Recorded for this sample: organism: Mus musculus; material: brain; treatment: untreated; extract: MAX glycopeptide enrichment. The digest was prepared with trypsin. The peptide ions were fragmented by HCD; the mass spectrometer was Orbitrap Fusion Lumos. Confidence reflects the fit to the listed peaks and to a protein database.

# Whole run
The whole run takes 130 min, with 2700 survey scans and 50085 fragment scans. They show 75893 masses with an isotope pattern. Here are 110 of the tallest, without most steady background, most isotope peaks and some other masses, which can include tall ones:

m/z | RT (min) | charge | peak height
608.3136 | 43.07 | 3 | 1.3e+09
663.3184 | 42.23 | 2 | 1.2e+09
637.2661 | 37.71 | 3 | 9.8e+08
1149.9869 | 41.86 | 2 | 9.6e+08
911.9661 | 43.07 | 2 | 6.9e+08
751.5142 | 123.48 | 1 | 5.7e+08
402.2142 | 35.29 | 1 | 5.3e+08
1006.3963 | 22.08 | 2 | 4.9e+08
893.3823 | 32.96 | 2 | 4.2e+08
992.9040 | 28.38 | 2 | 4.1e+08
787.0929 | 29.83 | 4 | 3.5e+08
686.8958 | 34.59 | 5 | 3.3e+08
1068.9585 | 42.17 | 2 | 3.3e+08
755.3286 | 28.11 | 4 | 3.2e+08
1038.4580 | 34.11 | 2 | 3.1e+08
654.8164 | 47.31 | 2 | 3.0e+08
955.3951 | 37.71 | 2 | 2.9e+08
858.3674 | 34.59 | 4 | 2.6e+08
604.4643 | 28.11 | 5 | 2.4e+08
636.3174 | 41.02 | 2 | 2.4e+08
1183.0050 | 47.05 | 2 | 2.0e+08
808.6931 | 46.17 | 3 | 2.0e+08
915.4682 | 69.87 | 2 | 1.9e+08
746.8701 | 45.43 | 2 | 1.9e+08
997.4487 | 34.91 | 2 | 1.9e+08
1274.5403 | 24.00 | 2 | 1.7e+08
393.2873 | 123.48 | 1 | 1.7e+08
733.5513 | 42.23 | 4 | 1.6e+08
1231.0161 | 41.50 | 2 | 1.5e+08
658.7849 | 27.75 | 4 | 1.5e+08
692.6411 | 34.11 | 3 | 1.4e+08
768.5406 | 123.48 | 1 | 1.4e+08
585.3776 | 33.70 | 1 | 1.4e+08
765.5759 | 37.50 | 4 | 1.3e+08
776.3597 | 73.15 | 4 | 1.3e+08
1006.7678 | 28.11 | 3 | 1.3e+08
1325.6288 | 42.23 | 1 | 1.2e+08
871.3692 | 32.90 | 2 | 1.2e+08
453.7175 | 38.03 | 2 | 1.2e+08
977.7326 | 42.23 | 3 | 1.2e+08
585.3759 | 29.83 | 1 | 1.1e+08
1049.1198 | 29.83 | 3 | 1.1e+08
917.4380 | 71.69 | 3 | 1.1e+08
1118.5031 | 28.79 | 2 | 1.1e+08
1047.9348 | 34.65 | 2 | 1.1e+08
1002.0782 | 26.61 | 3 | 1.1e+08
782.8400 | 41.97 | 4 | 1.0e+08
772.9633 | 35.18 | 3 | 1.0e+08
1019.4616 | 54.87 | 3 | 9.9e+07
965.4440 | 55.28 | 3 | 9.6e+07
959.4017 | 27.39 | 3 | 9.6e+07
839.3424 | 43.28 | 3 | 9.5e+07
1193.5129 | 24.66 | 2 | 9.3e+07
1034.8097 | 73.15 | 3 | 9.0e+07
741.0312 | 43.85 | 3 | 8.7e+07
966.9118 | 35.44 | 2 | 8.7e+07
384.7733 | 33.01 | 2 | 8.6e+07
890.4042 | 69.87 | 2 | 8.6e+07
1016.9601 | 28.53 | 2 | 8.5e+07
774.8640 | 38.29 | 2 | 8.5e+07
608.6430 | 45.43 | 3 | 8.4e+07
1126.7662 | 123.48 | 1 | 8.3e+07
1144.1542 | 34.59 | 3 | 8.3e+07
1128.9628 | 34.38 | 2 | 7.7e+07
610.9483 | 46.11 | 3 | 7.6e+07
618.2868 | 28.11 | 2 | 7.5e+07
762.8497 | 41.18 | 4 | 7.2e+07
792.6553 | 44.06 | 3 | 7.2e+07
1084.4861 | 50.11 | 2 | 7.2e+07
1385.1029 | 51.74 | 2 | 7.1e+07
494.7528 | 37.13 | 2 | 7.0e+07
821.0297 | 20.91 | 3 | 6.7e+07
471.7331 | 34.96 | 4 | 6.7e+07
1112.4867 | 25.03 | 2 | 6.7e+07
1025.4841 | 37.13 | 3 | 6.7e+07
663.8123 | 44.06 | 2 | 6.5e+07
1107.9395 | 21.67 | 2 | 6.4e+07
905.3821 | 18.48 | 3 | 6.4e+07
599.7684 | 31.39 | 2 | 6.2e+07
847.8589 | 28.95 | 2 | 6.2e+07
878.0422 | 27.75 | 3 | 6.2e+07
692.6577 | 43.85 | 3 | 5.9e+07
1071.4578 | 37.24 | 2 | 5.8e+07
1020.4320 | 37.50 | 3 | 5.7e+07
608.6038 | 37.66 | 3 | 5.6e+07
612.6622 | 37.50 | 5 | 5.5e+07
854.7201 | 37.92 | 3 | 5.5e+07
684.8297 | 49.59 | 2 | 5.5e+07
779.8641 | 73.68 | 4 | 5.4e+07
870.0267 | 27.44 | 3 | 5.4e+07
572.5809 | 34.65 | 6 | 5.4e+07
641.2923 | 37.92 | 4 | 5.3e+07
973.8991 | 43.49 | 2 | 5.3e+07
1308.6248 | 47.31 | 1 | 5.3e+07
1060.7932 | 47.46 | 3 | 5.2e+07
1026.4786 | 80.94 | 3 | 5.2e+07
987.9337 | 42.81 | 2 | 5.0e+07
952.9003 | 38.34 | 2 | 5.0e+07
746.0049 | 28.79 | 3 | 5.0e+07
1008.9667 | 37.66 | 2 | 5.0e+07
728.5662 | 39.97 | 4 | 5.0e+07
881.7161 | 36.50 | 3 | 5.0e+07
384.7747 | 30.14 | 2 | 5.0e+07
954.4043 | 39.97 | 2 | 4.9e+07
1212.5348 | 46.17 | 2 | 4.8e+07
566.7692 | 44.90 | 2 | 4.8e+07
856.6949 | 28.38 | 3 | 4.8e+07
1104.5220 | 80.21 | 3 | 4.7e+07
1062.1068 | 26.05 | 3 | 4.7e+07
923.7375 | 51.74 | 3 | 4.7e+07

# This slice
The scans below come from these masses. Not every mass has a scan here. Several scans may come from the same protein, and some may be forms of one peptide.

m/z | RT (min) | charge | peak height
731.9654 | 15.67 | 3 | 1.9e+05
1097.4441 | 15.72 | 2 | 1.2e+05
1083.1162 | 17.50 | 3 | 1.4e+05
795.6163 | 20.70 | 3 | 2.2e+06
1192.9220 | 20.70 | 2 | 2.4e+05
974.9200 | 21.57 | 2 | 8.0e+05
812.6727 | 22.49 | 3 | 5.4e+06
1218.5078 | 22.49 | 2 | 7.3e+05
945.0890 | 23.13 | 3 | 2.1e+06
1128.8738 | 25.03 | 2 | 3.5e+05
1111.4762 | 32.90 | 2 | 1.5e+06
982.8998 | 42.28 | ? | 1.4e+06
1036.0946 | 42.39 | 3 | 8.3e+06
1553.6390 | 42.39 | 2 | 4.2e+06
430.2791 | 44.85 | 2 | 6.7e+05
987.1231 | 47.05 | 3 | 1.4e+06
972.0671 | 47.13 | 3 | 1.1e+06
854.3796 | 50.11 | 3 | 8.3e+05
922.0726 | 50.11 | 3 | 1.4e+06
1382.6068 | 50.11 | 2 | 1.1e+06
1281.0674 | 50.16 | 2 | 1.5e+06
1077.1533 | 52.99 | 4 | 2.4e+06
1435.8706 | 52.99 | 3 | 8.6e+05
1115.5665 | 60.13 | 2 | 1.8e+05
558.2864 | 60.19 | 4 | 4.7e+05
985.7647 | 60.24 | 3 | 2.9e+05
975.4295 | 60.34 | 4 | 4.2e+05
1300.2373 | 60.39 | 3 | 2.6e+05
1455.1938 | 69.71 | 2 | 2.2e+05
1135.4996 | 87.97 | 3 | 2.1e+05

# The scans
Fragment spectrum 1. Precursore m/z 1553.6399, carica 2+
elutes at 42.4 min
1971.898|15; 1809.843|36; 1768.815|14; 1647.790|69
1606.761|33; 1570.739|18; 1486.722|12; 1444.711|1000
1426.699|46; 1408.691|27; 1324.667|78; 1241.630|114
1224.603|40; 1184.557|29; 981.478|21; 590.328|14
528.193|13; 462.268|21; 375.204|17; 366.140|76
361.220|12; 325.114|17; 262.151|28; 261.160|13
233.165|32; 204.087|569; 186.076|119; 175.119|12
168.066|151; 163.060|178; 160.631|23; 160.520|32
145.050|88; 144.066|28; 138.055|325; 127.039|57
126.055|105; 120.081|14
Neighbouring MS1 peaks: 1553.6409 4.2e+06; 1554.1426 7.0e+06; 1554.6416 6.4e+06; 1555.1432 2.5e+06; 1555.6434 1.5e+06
Interpretation: FINYN[Glycan:HexNAc2Hex9]QTVSR (confidence 90%)
From: ER membrane protein complex subunit 1 (Emc1, Q8C7X2)
Fragment annotation:
imm F: 120.081
oxonium HexNAc fragment: 138.055
oxonium HexNAc fragment: 144.066
oxonium HexNAc-2H2O: 168.066
y1: 175.119
oxonium HexNAc-H2O: 186.076
oxonium HexNAc: 204.087
a2: 233.165
b2: 261.160
y2: 262.151
y3: 361.220
oxonium HexHexNAc: 366.140
b3: 375.204
y4: 462.268
oxonium Hex2HexNAc: 528.193
y5: 590.328
y8: 981.478
Y0: 1241.630
Y1: 1444.711
Y2: 1647.790
Y3: 1809.843
Y4: 1971.898

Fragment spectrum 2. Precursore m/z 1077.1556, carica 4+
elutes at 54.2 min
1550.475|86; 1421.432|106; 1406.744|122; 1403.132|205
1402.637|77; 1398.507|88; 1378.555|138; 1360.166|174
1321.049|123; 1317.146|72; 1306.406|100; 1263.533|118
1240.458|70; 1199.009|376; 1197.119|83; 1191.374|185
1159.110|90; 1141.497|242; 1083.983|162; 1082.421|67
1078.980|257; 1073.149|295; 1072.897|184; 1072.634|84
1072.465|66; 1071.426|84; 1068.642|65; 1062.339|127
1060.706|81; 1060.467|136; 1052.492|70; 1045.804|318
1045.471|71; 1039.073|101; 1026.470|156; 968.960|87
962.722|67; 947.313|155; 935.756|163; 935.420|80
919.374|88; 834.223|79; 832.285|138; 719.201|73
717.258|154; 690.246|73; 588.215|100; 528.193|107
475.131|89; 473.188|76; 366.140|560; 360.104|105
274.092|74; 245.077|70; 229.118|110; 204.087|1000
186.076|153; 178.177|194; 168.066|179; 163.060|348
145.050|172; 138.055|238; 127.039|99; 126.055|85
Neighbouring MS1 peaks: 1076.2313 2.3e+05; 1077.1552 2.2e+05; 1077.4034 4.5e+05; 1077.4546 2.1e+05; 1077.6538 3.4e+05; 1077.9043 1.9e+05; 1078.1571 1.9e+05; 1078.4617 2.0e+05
Interpretation: LDEDDEDDDEDDEDDEDDDDDDFDEEETEEKVPVKK (confidence 99%)
From: Nucleophosmin (Npm1, Q61937)
Fragment annotation:
b2: 229.118
DED internal: 360.104
b4: 473.188
DEDD internal: 475.131
b5: 588.215
b6: 717.258
b7: 832.285
y23(3+): 919.374
b8: 947.313
y16(2+): 968.960
y17(2+): 1026.470
y26(3+): 1039.073
b9: 1062.339
precursor-NH3(4+): 1072.897
precursor-NH3(4+) isotope: 1073.149
y18(2+): 1083.983
y19(2+): 1141.497
b10: 1191.374
y30(3+): 1197.119
y20(2+): 1199.009
y21(2+): 1263.533
b11: 1306.406
y22(2+): 1321.049
y23(2+): 1378.555
b12: 1421.432
b13: 1550.475

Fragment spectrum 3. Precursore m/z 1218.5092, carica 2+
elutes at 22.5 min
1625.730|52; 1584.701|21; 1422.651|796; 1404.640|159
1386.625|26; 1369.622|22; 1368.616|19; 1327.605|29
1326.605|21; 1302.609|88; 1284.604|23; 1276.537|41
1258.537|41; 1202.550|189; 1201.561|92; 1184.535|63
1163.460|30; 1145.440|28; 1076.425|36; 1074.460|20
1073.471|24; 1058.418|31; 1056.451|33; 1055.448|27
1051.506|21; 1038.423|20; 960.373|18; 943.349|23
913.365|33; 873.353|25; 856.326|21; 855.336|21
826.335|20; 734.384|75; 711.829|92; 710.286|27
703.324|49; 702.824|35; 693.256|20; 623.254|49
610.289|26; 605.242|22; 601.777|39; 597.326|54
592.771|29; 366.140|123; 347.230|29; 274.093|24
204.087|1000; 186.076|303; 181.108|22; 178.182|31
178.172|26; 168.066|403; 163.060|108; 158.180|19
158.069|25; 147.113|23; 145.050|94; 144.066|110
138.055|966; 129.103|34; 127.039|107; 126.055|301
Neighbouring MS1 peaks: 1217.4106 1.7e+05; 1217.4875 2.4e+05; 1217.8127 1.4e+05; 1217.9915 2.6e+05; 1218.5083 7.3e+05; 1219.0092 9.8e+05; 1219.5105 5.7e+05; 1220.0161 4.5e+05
Interpretation: ENQNHSYSLK carrying about 1216 Da of N-glycan of unsettled composition (confidence 90%)
From: Integrin alpha-V (Itgav, P43406)
Fragment annotation:
y1-H2O: 129.103
oxonium HexNAc fragment: 138.055
oxonium HexNAc fragment: 144.066
y1: 147.113
oxonium HexNAc-2H2O: 168.066
oxonium HexNAc-H2O: 186.076
oxonium HexNAc: 204.087
y3: 347.230
oxonium HexHexNAc: 366.140
y5: 597.326
b5-H2O: 605.242
Y0(2+): 610.289
b5: 623.254
b6-NH3: 693.256
b6: 710.286
Y1(2+): 711.829
y6: 734.384
b7-H2O: 855.336
b7-NH3: 856.326
b7: 873.353
b8-NH3: 943.349
b8: 960.373
b9-H2O: 1055.448
b9-H2O isotope: 1056.451
b9: 1073.471
Y1: 1422.651
Y2: 1625.730

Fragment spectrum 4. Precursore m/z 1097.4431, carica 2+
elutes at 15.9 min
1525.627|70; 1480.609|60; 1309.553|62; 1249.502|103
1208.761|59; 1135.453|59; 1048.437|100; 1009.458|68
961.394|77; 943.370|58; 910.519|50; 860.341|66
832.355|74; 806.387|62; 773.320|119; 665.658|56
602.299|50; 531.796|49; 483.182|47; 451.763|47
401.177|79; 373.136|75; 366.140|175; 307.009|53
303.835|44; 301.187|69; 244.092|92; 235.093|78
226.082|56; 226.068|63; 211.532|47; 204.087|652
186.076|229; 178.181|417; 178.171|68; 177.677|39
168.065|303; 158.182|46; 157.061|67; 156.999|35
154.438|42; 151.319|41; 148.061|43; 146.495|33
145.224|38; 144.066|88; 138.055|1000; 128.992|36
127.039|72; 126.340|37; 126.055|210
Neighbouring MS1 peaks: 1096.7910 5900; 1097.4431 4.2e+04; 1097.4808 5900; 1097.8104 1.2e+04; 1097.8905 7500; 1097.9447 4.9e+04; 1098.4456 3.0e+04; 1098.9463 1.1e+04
Interpretation: REDGGGSNSTSSNSTSSSSSSSE (confidence 90%)
From: Multiple epidermal growth factor-like domains protein 10 (Megf10, Q6DIB5)
Fragment annotation:
y1: 148.061
y2: 235.093
b3: 401.177
b8: 773.320
a9: 832.355
b9: 860.341
b10-H2O: 943.370
b10: 961.394
b11: 1048.437
b12: 1135.453
b13: 1249.502

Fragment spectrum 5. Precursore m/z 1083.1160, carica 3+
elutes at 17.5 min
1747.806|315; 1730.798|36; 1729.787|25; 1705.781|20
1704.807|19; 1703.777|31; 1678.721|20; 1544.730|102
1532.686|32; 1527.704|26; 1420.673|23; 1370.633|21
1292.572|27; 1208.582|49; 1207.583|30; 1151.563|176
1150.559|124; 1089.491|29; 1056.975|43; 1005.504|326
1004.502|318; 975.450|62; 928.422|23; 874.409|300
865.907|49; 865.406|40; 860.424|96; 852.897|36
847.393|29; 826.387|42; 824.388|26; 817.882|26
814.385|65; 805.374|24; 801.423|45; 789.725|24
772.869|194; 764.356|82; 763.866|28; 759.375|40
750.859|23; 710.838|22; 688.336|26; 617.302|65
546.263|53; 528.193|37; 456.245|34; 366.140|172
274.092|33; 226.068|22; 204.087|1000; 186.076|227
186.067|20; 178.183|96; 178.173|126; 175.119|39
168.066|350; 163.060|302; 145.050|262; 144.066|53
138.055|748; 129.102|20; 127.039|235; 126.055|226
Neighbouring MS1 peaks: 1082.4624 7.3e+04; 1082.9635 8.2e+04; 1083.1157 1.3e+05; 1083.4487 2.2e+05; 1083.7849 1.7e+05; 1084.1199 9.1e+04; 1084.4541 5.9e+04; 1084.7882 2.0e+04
Interpretation: TPEKN[Glycan:HexNAc2Hex8]DTAAAGQGER (confidence 90%)
From: Integrin alpha-V (Itgav, P43406)
Fragment annotation:
oxonium HexNAc fragment: 138.055
oxonium HexNAc fragment: 144.066
oxonium HexNAc-2H2O: 168.066
y1: 175.119
oxonium HexNAc-H2O: 186.076
oxonium HexNAc: 204.087
oxonium HexHexNAc: 366.140
b4: 456.245
oxonium Hex2HexNAc: 528.193
y5: 546.263
y6: 617.302
y7: 688.336
y8: 759.375
Y0(2+): 772.869
y9: 860.424
Y1(2+): 874.409
y10: 975.450
Y3(2+): 1056.975
y11: 1089.491
Y0: 1544.730
Y1: 1747.806

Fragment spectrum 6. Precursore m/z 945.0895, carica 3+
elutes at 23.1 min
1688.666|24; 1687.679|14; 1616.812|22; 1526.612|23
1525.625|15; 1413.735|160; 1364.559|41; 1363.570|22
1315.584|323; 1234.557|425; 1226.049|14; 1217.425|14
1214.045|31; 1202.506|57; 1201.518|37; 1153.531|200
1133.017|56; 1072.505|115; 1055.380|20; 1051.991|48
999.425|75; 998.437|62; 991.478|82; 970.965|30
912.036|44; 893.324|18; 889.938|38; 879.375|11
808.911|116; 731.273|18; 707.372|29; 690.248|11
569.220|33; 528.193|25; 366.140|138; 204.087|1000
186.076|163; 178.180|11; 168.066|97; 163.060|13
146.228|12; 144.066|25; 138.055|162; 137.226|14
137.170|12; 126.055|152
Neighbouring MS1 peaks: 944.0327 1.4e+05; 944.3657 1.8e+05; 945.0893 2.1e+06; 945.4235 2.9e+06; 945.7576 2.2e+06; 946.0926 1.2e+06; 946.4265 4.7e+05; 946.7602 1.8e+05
Interpretation: none found

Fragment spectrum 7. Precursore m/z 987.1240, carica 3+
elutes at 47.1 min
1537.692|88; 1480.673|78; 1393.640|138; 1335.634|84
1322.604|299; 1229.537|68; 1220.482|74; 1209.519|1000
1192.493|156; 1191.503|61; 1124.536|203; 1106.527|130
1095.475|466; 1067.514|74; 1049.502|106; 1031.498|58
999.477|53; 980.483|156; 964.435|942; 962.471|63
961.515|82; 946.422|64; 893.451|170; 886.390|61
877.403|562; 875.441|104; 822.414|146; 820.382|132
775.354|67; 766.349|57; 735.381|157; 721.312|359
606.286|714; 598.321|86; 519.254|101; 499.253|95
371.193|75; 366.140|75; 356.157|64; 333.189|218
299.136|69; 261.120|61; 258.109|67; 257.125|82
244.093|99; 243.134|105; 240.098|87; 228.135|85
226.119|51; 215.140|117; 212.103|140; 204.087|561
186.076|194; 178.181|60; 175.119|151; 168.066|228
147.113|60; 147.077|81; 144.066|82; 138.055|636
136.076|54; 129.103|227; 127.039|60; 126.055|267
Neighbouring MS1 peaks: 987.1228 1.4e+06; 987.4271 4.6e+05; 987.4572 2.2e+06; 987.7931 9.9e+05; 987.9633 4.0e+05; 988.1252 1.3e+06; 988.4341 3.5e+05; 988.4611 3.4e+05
Interpretation: LEQQVHSASSGPNSGSAINMSGVDSGEGTR (confidence 99%)
From: Golgin subfamily A member 5 (Golga5, Q9QYE6)
Fragment annotation:
y1: 175.119
PN internal: 212.103
a2: 215.140
QV internal: 228.135
EQ-H2O internal: 240.098
b2: 243.134
GEG internal: 244.093
QQ internal: 257.125
EQ internal: 258.109
PNS internal: 299.136
y3: 333.189
SGPN internal: 356.157
b3: 371.193
b4: 499.253
y5: 519.254
b5: 598.321
y6: 606.286
y7: 721.312
b6: 735.381
b16-NH3(2+): 775.354
y8: 820.382
b7: 822.414
b8-H2O: 875.441
y9: 877.403
b8: 893.451
y10-H2O: 946.422
b9-H2O: 962.471
y10: 964.435
b9: 980.483
b10-H2O: 1049.502
b10: 1067.514
y11: 1095.475
b11-H2O: 1106.527
b11: 1124.536
y12-H2O: 1191.503
y12-NH3: 1192.493
y12: 1209.519
y13: 1322.604
b13: 1335.634
y14: 1393.640
y15: 1480.673
y16: 1537.692

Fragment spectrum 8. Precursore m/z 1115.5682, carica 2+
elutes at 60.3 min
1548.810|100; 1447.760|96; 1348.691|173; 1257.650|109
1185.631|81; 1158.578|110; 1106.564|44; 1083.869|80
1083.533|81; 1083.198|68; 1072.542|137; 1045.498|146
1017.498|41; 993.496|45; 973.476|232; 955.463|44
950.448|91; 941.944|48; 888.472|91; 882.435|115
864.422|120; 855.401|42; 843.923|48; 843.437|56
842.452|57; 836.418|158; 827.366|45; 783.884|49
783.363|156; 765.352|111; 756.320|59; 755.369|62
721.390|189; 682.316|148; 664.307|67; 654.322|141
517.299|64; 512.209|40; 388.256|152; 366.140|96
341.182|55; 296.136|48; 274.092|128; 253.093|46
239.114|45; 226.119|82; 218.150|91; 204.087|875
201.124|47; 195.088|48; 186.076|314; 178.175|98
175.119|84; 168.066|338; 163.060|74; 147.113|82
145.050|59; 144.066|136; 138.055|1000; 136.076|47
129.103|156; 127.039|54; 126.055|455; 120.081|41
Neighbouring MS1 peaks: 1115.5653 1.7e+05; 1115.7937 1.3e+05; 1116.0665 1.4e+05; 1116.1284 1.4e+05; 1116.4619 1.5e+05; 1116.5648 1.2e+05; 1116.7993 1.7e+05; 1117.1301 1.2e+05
Interpretation: TGISEGHTVYIVHDGFEGLAK (confidence 99%)
From: ATP-dependent 6-phosphofructokinase, liver type (Pfkl, P12382)
Fragment annotation:
imm F: 120.081
y1-H2O: 129.103
imm Y: 136.076
y1: 147.113
y2-NH3: 201.124
y2: 218.150
GHT internal: 296.136
b4-H2O: 341.182
y4: 388.256
y5: 517.299
a7: 654.322
b7-H2O: 664.307
b7: 682.316
y7: 721.390
b14(2+): 755.369
b8-H2O: 765.352
b8: 783.363
b15(2+): 783.884
y8: 836.418
y15(2+): 843.437
b9-H2O: 864.422
b9: 882.435
b18(2+): 950.448
y9-H2O: 955.463
y9: 973.476
a10: 1017.498
b10: 1045.498
y10: 1072.542
precursor-H2O(2+): 1106.564
b11: 1158.578
y11: 1185.631
b12: 1257.650
y12: 1348.691
y13: 1447.760
y14: 1548.810

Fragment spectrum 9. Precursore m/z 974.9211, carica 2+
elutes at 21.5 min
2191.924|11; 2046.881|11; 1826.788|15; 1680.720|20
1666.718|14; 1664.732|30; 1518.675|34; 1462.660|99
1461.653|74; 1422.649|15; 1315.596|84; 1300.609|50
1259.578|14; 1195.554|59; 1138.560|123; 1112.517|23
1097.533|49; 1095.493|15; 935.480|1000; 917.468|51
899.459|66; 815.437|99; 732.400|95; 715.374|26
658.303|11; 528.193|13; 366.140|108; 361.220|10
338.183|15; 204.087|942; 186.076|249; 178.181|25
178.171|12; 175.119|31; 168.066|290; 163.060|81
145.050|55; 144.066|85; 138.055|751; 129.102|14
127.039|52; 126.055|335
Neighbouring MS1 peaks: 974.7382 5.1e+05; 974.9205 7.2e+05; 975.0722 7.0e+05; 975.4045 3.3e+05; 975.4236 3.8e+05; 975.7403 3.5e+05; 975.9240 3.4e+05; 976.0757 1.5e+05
Interpretation: N[Glycan:HexNAc2Hex5]GSISVR (confidence 90%)
From: Laminin subunit alpha-2 (Lama2, Q60675)
Fragment annotation:
oxonium HexNAc fragment: 138.055
oxonium HexNAc fragment: 144.066
oxonium HexNAc-2H2O: 168.066
y1: 175.119
oxonium HexNAc-H2O: 186.076
oxonium HexNAc: 204.087
y3: 361.220
oxonium HexHexNAc: 366.140
oxonium Hex2HexNAc: 528.193
Y0: 732.400
Y1: 935.480
Y2: 1138.560
Y3: 1300.609
Y4: 1462.660

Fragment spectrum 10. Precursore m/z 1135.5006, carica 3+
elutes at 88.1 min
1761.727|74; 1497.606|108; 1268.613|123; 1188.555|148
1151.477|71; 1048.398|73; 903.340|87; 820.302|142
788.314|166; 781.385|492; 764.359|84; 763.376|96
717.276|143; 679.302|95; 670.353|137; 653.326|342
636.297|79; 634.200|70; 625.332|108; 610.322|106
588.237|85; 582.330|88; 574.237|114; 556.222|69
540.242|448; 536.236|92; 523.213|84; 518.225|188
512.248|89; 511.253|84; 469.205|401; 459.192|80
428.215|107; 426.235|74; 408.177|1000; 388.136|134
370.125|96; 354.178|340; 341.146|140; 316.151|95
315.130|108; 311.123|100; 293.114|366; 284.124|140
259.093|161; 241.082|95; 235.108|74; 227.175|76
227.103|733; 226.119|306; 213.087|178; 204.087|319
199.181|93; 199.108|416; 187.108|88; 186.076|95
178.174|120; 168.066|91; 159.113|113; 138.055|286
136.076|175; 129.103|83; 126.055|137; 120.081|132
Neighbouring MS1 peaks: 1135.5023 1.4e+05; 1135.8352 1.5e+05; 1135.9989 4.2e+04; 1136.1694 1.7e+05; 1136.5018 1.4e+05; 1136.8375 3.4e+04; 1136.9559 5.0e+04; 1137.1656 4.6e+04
Interpretation: SVEEEMDPMTEEEAPDAGLGVPQQDAIQPEY (confidence 90%)
From: Calcium/calmodulin-dependent protein kinase type IV (Camk4, P08414)
Fragment annotation:
imm Y: 136.076
a2: 159.113
b2: 187.108
APD internal: 284.124
y2-H2O: 293.114
y2: 311.123
QDA internal: 315.130
b3: 316.151
PDAG internal: 341.146
PQQ internal: 354.178
EEE-H2O internal: 370.125
EEE internal: 388.136
y3: 408.177
QDAI internal: 428.215
PMTE internal: 459.192
PQQD internal: 469.205
PDAGLG internal: 511.253
y4-H2O: 518.225
y4: 536.236
PQQDA internal: 540.242
b5-H2O: 556.222
b5: 574.237
PMTEE internal: 588.237
PQQDAI internal: 653.326
PMTEEE internal: 717.276
b7: 820.302
b9: 1048.398
y10: 1188.555

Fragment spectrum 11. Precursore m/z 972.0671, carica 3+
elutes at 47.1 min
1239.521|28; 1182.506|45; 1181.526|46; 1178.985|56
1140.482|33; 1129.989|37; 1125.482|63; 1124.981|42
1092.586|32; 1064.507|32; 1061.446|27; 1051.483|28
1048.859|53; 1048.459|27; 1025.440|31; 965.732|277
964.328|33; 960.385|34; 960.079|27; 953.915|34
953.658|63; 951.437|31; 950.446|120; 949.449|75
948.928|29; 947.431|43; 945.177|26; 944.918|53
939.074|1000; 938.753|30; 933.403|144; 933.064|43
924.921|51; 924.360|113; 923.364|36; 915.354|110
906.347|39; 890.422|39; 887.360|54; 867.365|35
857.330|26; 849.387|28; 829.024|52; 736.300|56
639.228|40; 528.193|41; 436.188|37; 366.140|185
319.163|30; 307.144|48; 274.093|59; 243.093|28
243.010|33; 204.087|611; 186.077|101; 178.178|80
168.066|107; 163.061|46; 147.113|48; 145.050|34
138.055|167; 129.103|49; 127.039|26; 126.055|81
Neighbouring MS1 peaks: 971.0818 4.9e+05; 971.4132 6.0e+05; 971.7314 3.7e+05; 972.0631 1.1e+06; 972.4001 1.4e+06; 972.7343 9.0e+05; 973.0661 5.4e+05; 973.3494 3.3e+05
Interpretation: SGWQGRYC[Carbamidomethyl]DEC[Carbamidomethyl]IPHIGC[Carbamidomethyl]RHGT[Phospho]C[Carbamidomethyl]K (confidence 45%); else S[Phospho]GWQGRYC[Carbamidomethyl]DEC[Carbamidomethyl]IPHIGC[Carbamidomethyl]RHGTC[Carbamidomethyl]K (confidence 5%)
From: Delta-like protein (DLL4, A0A8V0ZHH9, Gallus gallus), if the peptide is right
Fragment annotation, taking the likeliest candidate:
y1-H2O: 129.103
y1: 147.113
y2: 307.144
y8(2+): 528.193
y15(2+): 960.385

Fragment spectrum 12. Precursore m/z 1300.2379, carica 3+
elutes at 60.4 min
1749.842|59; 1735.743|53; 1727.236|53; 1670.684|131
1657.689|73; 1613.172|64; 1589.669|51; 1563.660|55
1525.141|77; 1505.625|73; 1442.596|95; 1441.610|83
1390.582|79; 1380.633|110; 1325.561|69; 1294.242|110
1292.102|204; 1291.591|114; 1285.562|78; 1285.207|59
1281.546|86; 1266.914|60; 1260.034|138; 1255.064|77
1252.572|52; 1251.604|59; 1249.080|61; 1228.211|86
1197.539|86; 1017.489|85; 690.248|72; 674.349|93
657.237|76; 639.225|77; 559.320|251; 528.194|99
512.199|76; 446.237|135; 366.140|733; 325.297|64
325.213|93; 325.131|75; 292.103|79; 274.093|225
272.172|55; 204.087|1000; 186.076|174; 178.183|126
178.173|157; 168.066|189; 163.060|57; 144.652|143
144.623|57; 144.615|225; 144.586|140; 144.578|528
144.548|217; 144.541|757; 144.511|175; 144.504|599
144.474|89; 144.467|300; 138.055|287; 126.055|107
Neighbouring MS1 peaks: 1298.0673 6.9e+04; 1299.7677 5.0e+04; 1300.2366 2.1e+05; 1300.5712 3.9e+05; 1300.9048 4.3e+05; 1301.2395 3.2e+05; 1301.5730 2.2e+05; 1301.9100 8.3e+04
Interpretation: TDVLGVHEAEAEEPEAGKSEAEDDEEDEVDDLPSSR (confidence 90%)
From: Kinase suppressor of Ras 1 (Ksr1, Q61097)
Fragment annotation:
y4: 446.237
y5: 559.320
y6: 674.349
y9: 1017.489
b23(2+): 1197.539
y34(3+): 1228.211
b12: 1251.604
b24(2+): 1255.064
y23(2+): 1260.034
precursor-H2O(3+): 1294.242
b13: 1380.633
b27(2+): 1441.610
y13: 1505.625
b30(2+): 1613.172
y30(2+): 1657.689
b31(2+): 1670.684
b32(2+): 1727.236
y32(2+): 1735.743

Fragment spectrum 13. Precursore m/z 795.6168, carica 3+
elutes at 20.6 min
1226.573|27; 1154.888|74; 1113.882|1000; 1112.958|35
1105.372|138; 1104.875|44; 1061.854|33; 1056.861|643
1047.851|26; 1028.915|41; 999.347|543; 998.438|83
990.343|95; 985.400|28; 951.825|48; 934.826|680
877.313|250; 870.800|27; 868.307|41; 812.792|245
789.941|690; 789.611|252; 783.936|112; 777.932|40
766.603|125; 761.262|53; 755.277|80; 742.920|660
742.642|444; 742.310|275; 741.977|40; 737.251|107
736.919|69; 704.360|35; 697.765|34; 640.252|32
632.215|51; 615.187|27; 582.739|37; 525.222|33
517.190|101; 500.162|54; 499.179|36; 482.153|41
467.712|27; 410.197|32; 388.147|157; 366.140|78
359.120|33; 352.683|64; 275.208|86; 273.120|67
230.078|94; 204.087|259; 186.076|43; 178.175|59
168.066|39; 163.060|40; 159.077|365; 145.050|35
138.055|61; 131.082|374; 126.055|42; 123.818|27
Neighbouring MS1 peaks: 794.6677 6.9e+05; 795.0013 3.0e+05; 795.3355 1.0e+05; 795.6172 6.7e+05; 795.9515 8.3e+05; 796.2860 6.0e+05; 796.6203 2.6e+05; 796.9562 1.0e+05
Interpretation: SANDEDEDDDDDDDDQGEDKK (confidence 99%)
From: Family with sequence similarity 171, member A1 (Fam171a1, A2ATK9)
Fragment annotation:
a2: 131.082
b2: 159.077
ND internal: 230.078
b3: 273.120
y2: 275.208
y6(2+): 352.683
NDE internal: 359.120
b4: 388.147
y7(2+): 410.197
y8(2+): 467.712
b5-H2O: 499.179
b5-NH3: 500.162
b5: 517.190
y9(2+): 525.222
y10(2+): 582.739
b6-NH3: 615.187
b6: 632.215
y11(2+): 640.252
y12(2+): 697.765
y6: 704.360
y19(3+): 742.920
y13(2+): 755.277
b7: 761.262
y20(3+): 766.603
precursor-H2O(3+): 789.611
precursor-NH3(3+): 789.941
y14(2+): 812.792
y15-H2O(2+): 868.307
y15(2+): 877.313
y16(2+): 934.826
y17-H2O(2+): 990.343
y17(2+): 999.347
y18-H2O(2+): 1047.851
y18(2+): 1056.861
y19-H2O(2+): 1104.875
y19-NH3(2+): 1105.372
y19(2+): 1113.882

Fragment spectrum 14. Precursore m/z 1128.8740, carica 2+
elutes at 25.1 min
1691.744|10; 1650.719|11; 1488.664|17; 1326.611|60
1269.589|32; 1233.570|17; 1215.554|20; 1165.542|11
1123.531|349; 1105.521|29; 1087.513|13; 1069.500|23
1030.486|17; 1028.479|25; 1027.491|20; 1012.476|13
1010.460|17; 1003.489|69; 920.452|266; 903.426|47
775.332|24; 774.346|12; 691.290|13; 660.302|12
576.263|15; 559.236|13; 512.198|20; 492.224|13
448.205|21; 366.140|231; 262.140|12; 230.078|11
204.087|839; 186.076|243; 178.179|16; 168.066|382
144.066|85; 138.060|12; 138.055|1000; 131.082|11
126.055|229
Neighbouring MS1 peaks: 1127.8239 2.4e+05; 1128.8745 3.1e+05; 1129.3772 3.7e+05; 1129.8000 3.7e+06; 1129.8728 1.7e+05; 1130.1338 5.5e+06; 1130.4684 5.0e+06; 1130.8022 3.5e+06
Interpretation: SANDEDEDDDDDDDDQGEDK (confidence 60%)
From: Family with sequence similarity 171, member A1 (Fam171a1, A2ATK9), if the peptide is right
Fragment annotation:
a2: 131.082
y2: 262.140
y4: 448.205
y5-NH3: 559.236
y5: 576.263
y6: 691.290

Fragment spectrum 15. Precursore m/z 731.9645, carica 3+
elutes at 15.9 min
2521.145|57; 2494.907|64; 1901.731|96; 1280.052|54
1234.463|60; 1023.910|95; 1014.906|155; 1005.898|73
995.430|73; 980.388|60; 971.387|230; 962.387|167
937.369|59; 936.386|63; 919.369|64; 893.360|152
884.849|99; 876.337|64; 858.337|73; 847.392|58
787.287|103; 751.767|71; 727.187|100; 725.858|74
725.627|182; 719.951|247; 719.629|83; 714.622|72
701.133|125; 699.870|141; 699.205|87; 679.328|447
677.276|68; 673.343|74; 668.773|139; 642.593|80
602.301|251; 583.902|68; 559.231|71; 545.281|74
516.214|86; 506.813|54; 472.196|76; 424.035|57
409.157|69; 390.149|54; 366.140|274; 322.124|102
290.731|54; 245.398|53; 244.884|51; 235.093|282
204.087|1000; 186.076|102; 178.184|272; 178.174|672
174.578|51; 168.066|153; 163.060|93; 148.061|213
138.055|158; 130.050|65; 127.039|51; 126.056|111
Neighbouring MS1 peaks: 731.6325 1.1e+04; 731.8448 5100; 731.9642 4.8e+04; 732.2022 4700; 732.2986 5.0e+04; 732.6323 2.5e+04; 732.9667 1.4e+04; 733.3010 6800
Interpretation: REDGGGSNSTSSNSTSSSSSSSE (confidence 60%)
From: Multiple epidermal growth factor-like domains protein 10 (Megf10, Q6DIB5), if the peptide is right
Fragment annotation:
y1-H2O: 130.050
y1: 148.061
y2: 235.093
y3: 322.124
y4: 409.157
b10-H2O(2+): 472.196
b12-H2O(2+): 559.231
b14(2+): 668.773
y9: 858.337
b19-NH3(2+): 884.849
b19(2+): 893.360
b21-H2O(2+): 971.387
b21(2+): 980.388
b22-H2O(2+): 1014.906
b22(2+): 1023.910

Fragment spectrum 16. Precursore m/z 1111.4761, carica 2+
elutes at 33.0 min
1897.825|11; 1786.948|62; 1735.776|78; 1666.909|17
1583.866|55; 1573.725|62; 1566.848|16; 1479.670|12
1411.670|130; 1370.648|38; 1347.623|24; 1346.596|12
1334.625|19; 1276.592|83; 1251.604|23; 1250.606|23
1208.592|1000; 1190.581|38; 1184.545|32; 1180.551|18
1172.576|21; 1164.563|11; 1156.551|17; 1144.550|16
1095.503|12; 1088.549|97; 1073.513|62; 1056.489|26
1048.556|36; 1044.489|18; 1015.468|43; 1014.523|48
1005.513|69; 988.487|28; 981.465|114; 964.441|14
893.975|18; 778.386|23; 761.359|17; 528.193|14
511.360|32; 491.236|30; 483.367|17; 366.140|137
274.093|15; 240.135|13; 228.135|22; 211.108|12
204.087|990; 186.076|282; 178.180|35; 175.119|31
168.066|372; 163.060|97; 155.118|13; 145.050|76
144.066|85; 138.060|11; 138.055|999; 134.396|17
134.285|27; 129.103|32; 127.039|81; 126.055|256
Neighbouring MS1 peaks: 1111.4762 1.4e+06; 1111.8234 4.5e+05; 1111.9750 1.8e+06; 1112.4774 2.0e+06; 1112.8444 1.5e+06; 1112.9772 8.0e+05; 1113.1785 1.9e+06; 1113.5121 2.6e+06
Interpretation: LNPGN[Glycan:HexNAc2Hex5]YTAR (confidence 90%)
From: Insulin-like growth factor 1 receptor (Igf1r, Q60751)
Fragment annotation:
oxonium HexNAc fragment: 138.055
oxonium HexNAc fragment: 144.066
oxonium HexNAc-2H2O: 168.066
y1: 175.119
oxonium HexNAc-H2O: 186.076
oxonium HexNAc: 204.087
b2-NH3: 211.108
b2: 228.135
oxonium HexHexNAc: 366.140
oxonium Hex2HexNAc: 528.193
y7-NH3: 761.359
y7: 778.386
Y0: 1005.513
Y1: 1208.592
Y2: 1411.670
Y3: 1573.725
Y4: 1735.776
Y5: 1897.825

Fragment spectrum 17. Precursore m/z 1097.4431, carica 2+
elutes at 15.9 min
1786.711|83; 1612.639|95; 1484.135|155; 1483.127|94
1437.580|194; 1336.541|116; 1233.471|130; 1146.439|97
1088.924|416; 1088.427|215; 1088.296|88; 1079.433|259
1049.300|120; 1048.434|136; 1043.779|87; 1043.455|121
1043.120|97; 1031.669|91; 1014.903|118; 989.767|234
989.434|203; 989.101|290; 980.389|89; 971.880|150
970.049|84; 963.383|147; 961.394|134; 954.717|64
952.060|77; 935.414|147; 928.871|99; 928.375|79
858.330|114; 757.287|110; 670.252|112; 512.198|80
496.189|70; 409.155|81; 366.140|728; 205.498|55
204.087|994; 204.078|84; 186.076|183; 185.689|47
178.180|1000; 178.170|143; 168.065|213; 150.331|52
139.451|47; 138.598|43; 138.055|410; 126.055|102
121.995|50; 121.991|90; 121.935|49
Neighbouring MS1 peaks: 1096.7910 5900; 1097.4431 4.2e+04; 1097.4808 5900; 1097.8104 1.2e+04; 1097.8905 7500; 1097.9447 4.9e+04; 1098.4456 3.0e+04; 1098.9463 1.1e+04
Interpretation: REDGGGSNSTSSNSTSSSSSSSE (confidence 90%)
From: Multiple epidermal growth factor-like domains protein 10 (Megf10, Q6DIB5)
Fragment annotation:
y4: 409.155
y5: 496.189
y7: 670.252
y8: 757.287
y9: 858.330
b20-NH3(2+): 928.375
b20-NH3(2+) isotope: 928.871
b10: 961.394
b21-NH3(2+): 971.880
b21(2+): 980.389
b22-H2O(2+): 1014.903
b11: 1048.434
precursor-H2O(2+): 1088.427
precursor-NH3(2+): 1088.924
y12: 1146.439
y13: 1233.471
b14: 1336.541
b15: 1437.580

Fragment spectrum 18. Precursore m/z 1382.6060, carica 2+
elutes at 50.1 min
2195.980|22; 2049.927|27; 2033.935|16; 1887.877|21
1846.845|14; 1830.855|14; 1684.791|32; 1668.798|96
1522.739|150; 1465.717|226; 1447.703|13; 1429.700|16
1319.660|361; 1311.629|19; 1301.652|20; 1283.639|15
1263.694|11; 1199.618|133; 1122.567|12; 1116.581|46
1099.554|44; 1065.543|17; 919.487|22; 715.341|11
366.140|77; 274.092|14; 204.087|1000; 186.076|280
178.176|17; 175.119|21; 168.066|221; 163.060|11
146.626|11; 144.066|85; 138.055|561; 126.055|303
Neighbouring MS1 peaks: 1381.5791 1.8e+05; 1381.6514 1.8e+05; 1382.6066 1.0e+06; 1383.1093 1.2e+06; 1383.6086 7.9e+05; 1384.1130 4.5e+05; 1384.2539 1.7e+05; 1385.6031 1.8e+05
Interpretation: VWDTAAALN[Glycan:HexNAc5Hex3Fuc1]R (confidence 90%)
From: Protein tweety homolog 3 (Ttyh3, Q6P5F7)
Fragment annotation:
oxonium HexNAc fragment: 138.055
oxonium HexNAc fragment: 144.066
oxonium HexNAc-2H2O: 168.066
y1: 175.119
oxonium HexNAc-H2O: 186.076
oxonium HexNAc: 204.087
oxonium HexHexNAc: 366.140
b7: 715.341
Y0: 1116.581
Y1: 1319.660
Y1+Fuc: 1465.717
Y2: 1522.739
Y2+Fuc: 1668.798
Y3: 1684.791
Y4: 1846.845

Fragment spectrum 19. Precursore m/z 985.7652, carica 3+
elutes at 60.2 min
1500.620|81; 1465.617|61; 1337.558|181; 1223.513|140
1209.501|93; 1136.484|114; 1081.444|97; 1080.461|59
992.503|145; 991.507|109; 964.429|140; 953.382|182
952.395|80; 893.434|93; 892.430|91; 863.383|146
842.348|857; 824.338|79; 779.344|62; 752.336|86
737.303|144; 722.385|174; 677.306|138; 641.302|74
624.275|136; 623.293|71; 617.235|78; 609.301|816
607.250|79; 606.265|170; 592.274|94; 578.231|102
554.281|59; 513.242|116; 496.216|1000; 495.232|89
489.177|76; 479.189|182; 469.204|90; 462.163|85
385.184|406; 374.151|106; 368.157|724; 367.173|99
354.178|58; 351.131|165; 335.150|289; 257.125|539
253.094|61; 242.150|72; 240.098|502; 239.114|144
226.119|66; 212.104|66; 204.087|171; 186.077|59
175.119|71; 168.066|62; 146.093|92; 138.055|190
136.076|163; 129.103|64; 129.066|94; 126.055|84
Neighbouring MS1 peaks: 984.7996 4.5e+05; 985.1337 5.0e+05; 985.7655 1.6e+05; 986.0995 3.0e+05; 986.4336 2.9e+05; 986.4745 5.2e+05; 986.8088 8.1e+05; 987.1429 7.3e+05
Interpretation: LSSQC[Carbamidomethyl]LHQN[Deamidated]GETVYNSGDTWVQDC[Carbamidomethyl]R (confidence 65%); else LSSQC[Carbamidomethyl]LHQ[Deamidated]NGETVYNSGDTWVQDC[Carbamidomethyl]R (confidence 5%)
From: Protein kinase C-binding protein NELL2 (Nell2, Q61220), if the peptide is right
Fragment annotation, taking the likeliest candidate:
imm Y: 136.076
y1: 175.119
y2: 335.150
y4: 578.231
y5: 677.306
y6: 863.383
y7: 964.429
y9: 1136.484
y10: 1223.513
y11: 1337.558
y12: 1500.620

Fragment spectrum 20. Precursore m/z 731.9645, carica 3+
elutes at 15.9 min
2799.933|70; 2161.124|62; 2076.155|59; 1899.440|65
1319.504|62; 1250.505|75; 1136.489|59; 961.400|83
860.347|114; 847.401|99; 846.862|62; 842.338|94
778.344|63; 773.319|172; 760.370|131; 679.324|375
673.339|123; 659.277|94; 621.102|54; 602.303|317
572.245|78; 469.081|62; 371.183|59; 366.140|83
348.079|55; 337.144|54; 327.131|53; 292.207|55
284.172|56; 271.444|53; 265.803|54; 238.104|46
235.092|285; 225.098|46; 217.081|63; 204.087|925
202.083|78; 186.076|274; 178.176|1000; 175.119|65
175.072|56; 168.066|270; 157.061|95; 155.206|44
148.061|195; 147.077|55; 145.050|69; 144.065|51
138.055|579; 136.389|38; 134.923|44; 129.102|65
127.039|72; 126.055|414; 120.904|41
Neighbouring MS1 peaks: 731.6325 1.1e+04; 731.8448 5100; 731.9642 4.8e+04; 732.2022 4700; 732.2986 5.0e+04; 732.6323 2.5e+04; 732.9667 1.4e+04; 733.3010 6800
The same neutral mass as scan 4, at another charge and at about the same time. Recurring here: that scan's b8, b9, b10, y1 and y2.
Interpretation: REDGGGSNSTSSNSTSSSSSSSE (confidence 90%)
From: Multiple epidermal growth factor-like domains protein 10 (Megf10, Q6DIB5)
Fragment annotation:
y1: 148.061
y2-H2O: 217.081
y2: 235.092
b6: 572.245
b7: 659.277
b8: 773.319
b9-H2O: 842.338
b9: 860.347
b10: 961.400
b14-NH3: 1319.504

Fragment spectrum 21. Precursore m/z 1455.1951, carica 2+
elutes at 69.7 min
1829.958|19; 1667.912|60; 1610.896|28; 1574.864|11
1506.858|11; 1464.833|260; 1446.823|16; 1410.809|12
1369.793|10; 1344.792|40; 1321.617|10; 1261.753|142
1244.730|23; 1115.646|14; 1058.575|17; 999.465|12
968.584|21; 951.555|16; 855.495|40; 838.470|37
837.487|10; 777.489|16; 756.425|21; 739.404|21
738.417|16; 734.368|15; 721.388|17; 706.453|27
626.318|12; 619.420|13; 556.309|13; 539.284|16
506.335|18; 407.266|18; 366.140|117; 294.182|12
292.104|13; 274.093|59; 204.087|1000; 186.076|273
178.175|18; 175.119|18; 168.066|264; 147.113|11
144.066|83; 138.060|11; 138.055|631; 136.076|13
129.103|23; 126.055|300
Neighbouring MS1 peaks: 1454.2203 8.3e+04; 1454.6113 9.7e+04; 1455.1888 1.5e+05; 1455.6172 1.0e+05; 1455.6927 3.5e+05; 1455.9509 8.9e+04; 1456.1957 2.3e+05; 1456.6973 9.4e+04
Interpretation: LGVTNASLVLFK, glycosylated (about 1648 Da of glycan, composition uncertain) (confidence 90%)
From: Limbic system-associated membrane protein (Lsamp, F6SB80)
Fragment annotation:
y1-H2O: 129.103
oxonium HexNAc fragment: 138.055
oxonium HexNAc fragment: 144.066
y1: 147.113
oxonium HexNAc-2H2O: 168.066
oxonium HexNAc-H2O: 186.076
oxonium HexNAc: 204.087
y2: 294.182
oxonium HexHexNAc: 366.140
y3: 407.266
y4: 506.335
b6-NH3: 539.284
b6: 556.309
y5: 619.420
b7-NH3: 626.318
y6: 706.453
b8-H2O: 738.417
b8-NH3: 739.404
b8: 756.425
y7: 777.489
b9-H2O: 837.487
b9-NH3: 838.470
b9: 855.495
b10-NH3: 951.555
b10: 968.584
b11: 1115.646
Y0: 1261.753
Y1: 1464.833
Y1+Fuc: 1610.896
Y2: 1667.912
Y3: 1829.958

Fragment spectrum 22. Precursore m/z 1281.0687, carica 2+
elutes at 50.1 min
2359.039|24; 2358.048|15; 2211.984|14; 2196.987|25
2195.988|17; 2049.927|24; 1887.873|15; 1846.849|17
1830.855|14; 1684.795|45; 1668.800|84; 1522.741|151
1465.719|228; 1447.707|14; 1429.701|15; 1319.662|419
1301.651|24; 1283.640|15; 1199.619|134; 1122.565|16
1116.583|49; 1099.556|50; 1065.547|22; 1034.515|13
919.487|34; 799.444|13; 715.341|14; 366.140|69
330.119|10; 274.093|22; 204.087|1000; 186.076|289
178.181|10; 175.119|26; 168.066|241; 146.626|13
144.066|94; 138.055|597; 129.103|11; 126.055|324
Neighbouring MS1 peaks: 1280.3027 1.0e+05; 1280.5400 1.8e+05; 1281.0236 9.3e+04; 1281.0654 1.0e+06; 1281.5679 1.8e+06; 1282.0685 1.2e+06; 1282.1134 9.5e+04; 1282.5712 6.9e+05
Interpretation: VWDTAAALN[Glycan:HexNAc4Hex3Fuc1]R (confidence 90%)
From: Protein tweety homolog 3 (Ttyh3, Q6P5F7)
Fragment annotation:
oxonium HexNAc fragment: 138.055
oxonium HexNAc fragment: 144.066
oxonium HexNAc-2H2O: 168.066
y1: 175.119
oxonium HexNAc-H2O: 186.076
oxonium HexNAc: 204.087
oxonium HexHexNAc: 366.140
b7: 715.341
Y0: 1116.583
Y1: 1319.662
Y1+Fuc: 1465.719
Y2: 1522.741
Y2+Fuc: 1668.800
Y3: 1684.795
Y4: 1846.849

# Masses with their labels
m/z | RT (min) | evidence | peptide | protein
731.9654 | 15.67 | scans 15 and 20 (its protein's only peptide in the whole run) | REDGGGSNSTSSNSTSSSSSSSE | Megf10 (rests on one peptide)
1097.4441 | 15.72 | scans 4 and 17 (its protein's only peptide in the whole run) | REDGGGSNSTSSNSTSSSSSSSE | Megf10 (rests on one peptide)
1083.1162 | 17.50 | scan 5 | TPEKN[Glycan:HexNAc2Hex8]DTAAAGQGER | Itgav
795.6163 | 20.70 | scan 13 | SANDEDEDDDDDDDDQGEDKK | Fam171a1
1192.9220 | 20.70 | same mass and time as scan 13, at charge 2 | SANDEDEDDDDDDDDQGEDKK | Fam171a1
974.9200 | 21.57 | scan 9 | N[Glycan:HexNAc2Hex5]GSISVR | Lama2
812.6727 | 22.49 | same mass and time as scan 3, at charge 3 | ENQNHSYSLK plus an N-glycan near 1216 Da; its composition is open | Itgav
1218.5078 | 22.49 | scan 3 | ENQNHSYSLK, glycosylated (about 1216 Da of glycan, composition uncertain) | Itgav
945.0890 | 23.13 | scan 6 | unlabelled | -
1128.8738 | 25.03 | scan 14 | SANDEDEDDDDDDDDQGEDK (uncertain) | Fam171a1, if the peptide is right
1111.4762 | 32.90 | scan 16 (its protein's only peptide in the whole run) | LNPGN[Glycan:HexNAc2Hex5]YTAR | Igf1r (rests on one peptide)
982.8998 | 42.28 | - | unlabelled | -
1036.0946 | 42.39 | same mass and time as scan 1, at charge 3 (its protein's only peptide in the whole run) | FINYN[Glycan:HexNAc2Hex9]QTVSR | Emc1 (rests on one peptide)
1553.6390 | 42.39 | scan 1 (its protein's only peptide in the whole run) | FINYN[Glycan:HexNAc2Hex9]QTVSR | Emc1 (rests on one peptide)
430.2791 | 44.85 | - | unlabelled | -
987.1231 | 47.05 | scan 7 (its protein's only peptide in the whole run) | LEQQVHSASSGPNSGSAINMSGVDSGEGTR | Golga5 (rests on one peptide)
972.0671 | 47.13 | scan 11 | SGWQGRYC[Carbamidomethyl]DEC[Carbamidomethyl]IPHIGC[Carbamidomethyl]RHGT[Phospho]C[Carbamidomethyl]K (only a guess) | DLL4, if the peptide is right
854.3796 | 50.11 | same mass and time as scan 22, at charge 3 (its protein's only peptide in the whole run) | VWDTAAALN[Glycan:HexNAc4Hex3Fuc1]R | Ttyh3 (rests on one peptide)
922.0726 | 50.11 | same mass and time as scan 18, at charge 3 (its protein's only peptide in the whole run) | VWDTAAALN[Glycan:HexNAc5Hex3Fuc1]R | Ttyh3 (rests on one peptide)
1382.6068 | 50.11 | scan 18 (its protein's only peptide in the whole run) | VWDTAAALN[Glycan:HexNAc5Hex3Fuc1]R | Ttyh3 (rests on one peptide)
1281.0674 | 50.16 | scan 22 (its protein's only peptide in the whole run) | VWDTAAALN[Glycan:HexNAc4Hex3Fuc1]R | Ttyh3 (rests on one peptide)
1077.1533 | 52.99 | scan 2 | LDEDDEDDDEDDEDDEDDDDDDFDEEETEEKVPVKK | Npm1
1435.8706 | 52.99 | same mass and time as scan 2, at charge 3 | LDEDDEDDDEDDEDDEDDDDDDFDEEETEEKVPVKK | Npm1
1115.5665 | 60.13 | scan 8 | TGISEGHTVYIVHDGFEGLAK | Pfkl
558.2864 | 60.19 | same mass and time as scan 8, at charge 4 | TGISEGHTVYIVHDGFEGLAK | Pfkl
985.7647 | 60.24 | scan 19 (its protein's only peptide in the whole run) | LSSQC[Carbamidomethyl]LHQN[Deamidated]GETVYNSGDTWVQDC[Carbamidomethyl]R (uncertain) | Nell2, if the peptide is right (rests on one peptide)
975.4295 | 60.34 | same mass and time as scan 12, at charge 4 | TDVLGVHEAEAEEPEAGKSEAEDDEEDEVDDLPSSR | Ksr1
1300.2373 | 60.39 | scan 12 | TDVLGVHEAEAEEPEAGKSEAEDDEEDEVDDLPSSR | Ksr1
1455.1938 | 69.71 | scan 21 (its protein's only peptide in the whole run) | LGVTNASLVLFK plus an N-glycan near 1648 Da; its composition is open | Lsamp (rests on one peptide)
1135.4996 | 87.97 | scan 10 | SVEEEMDPMTEEEAPDAGLGVPQQDAIQPEY | Camk4

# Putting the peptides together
- Scans 3 and 5: 2 peptides of Integrin alpha-V (Itgav, P43406). These scans cover residues 865-879 and 938-947 of its 1044 residues.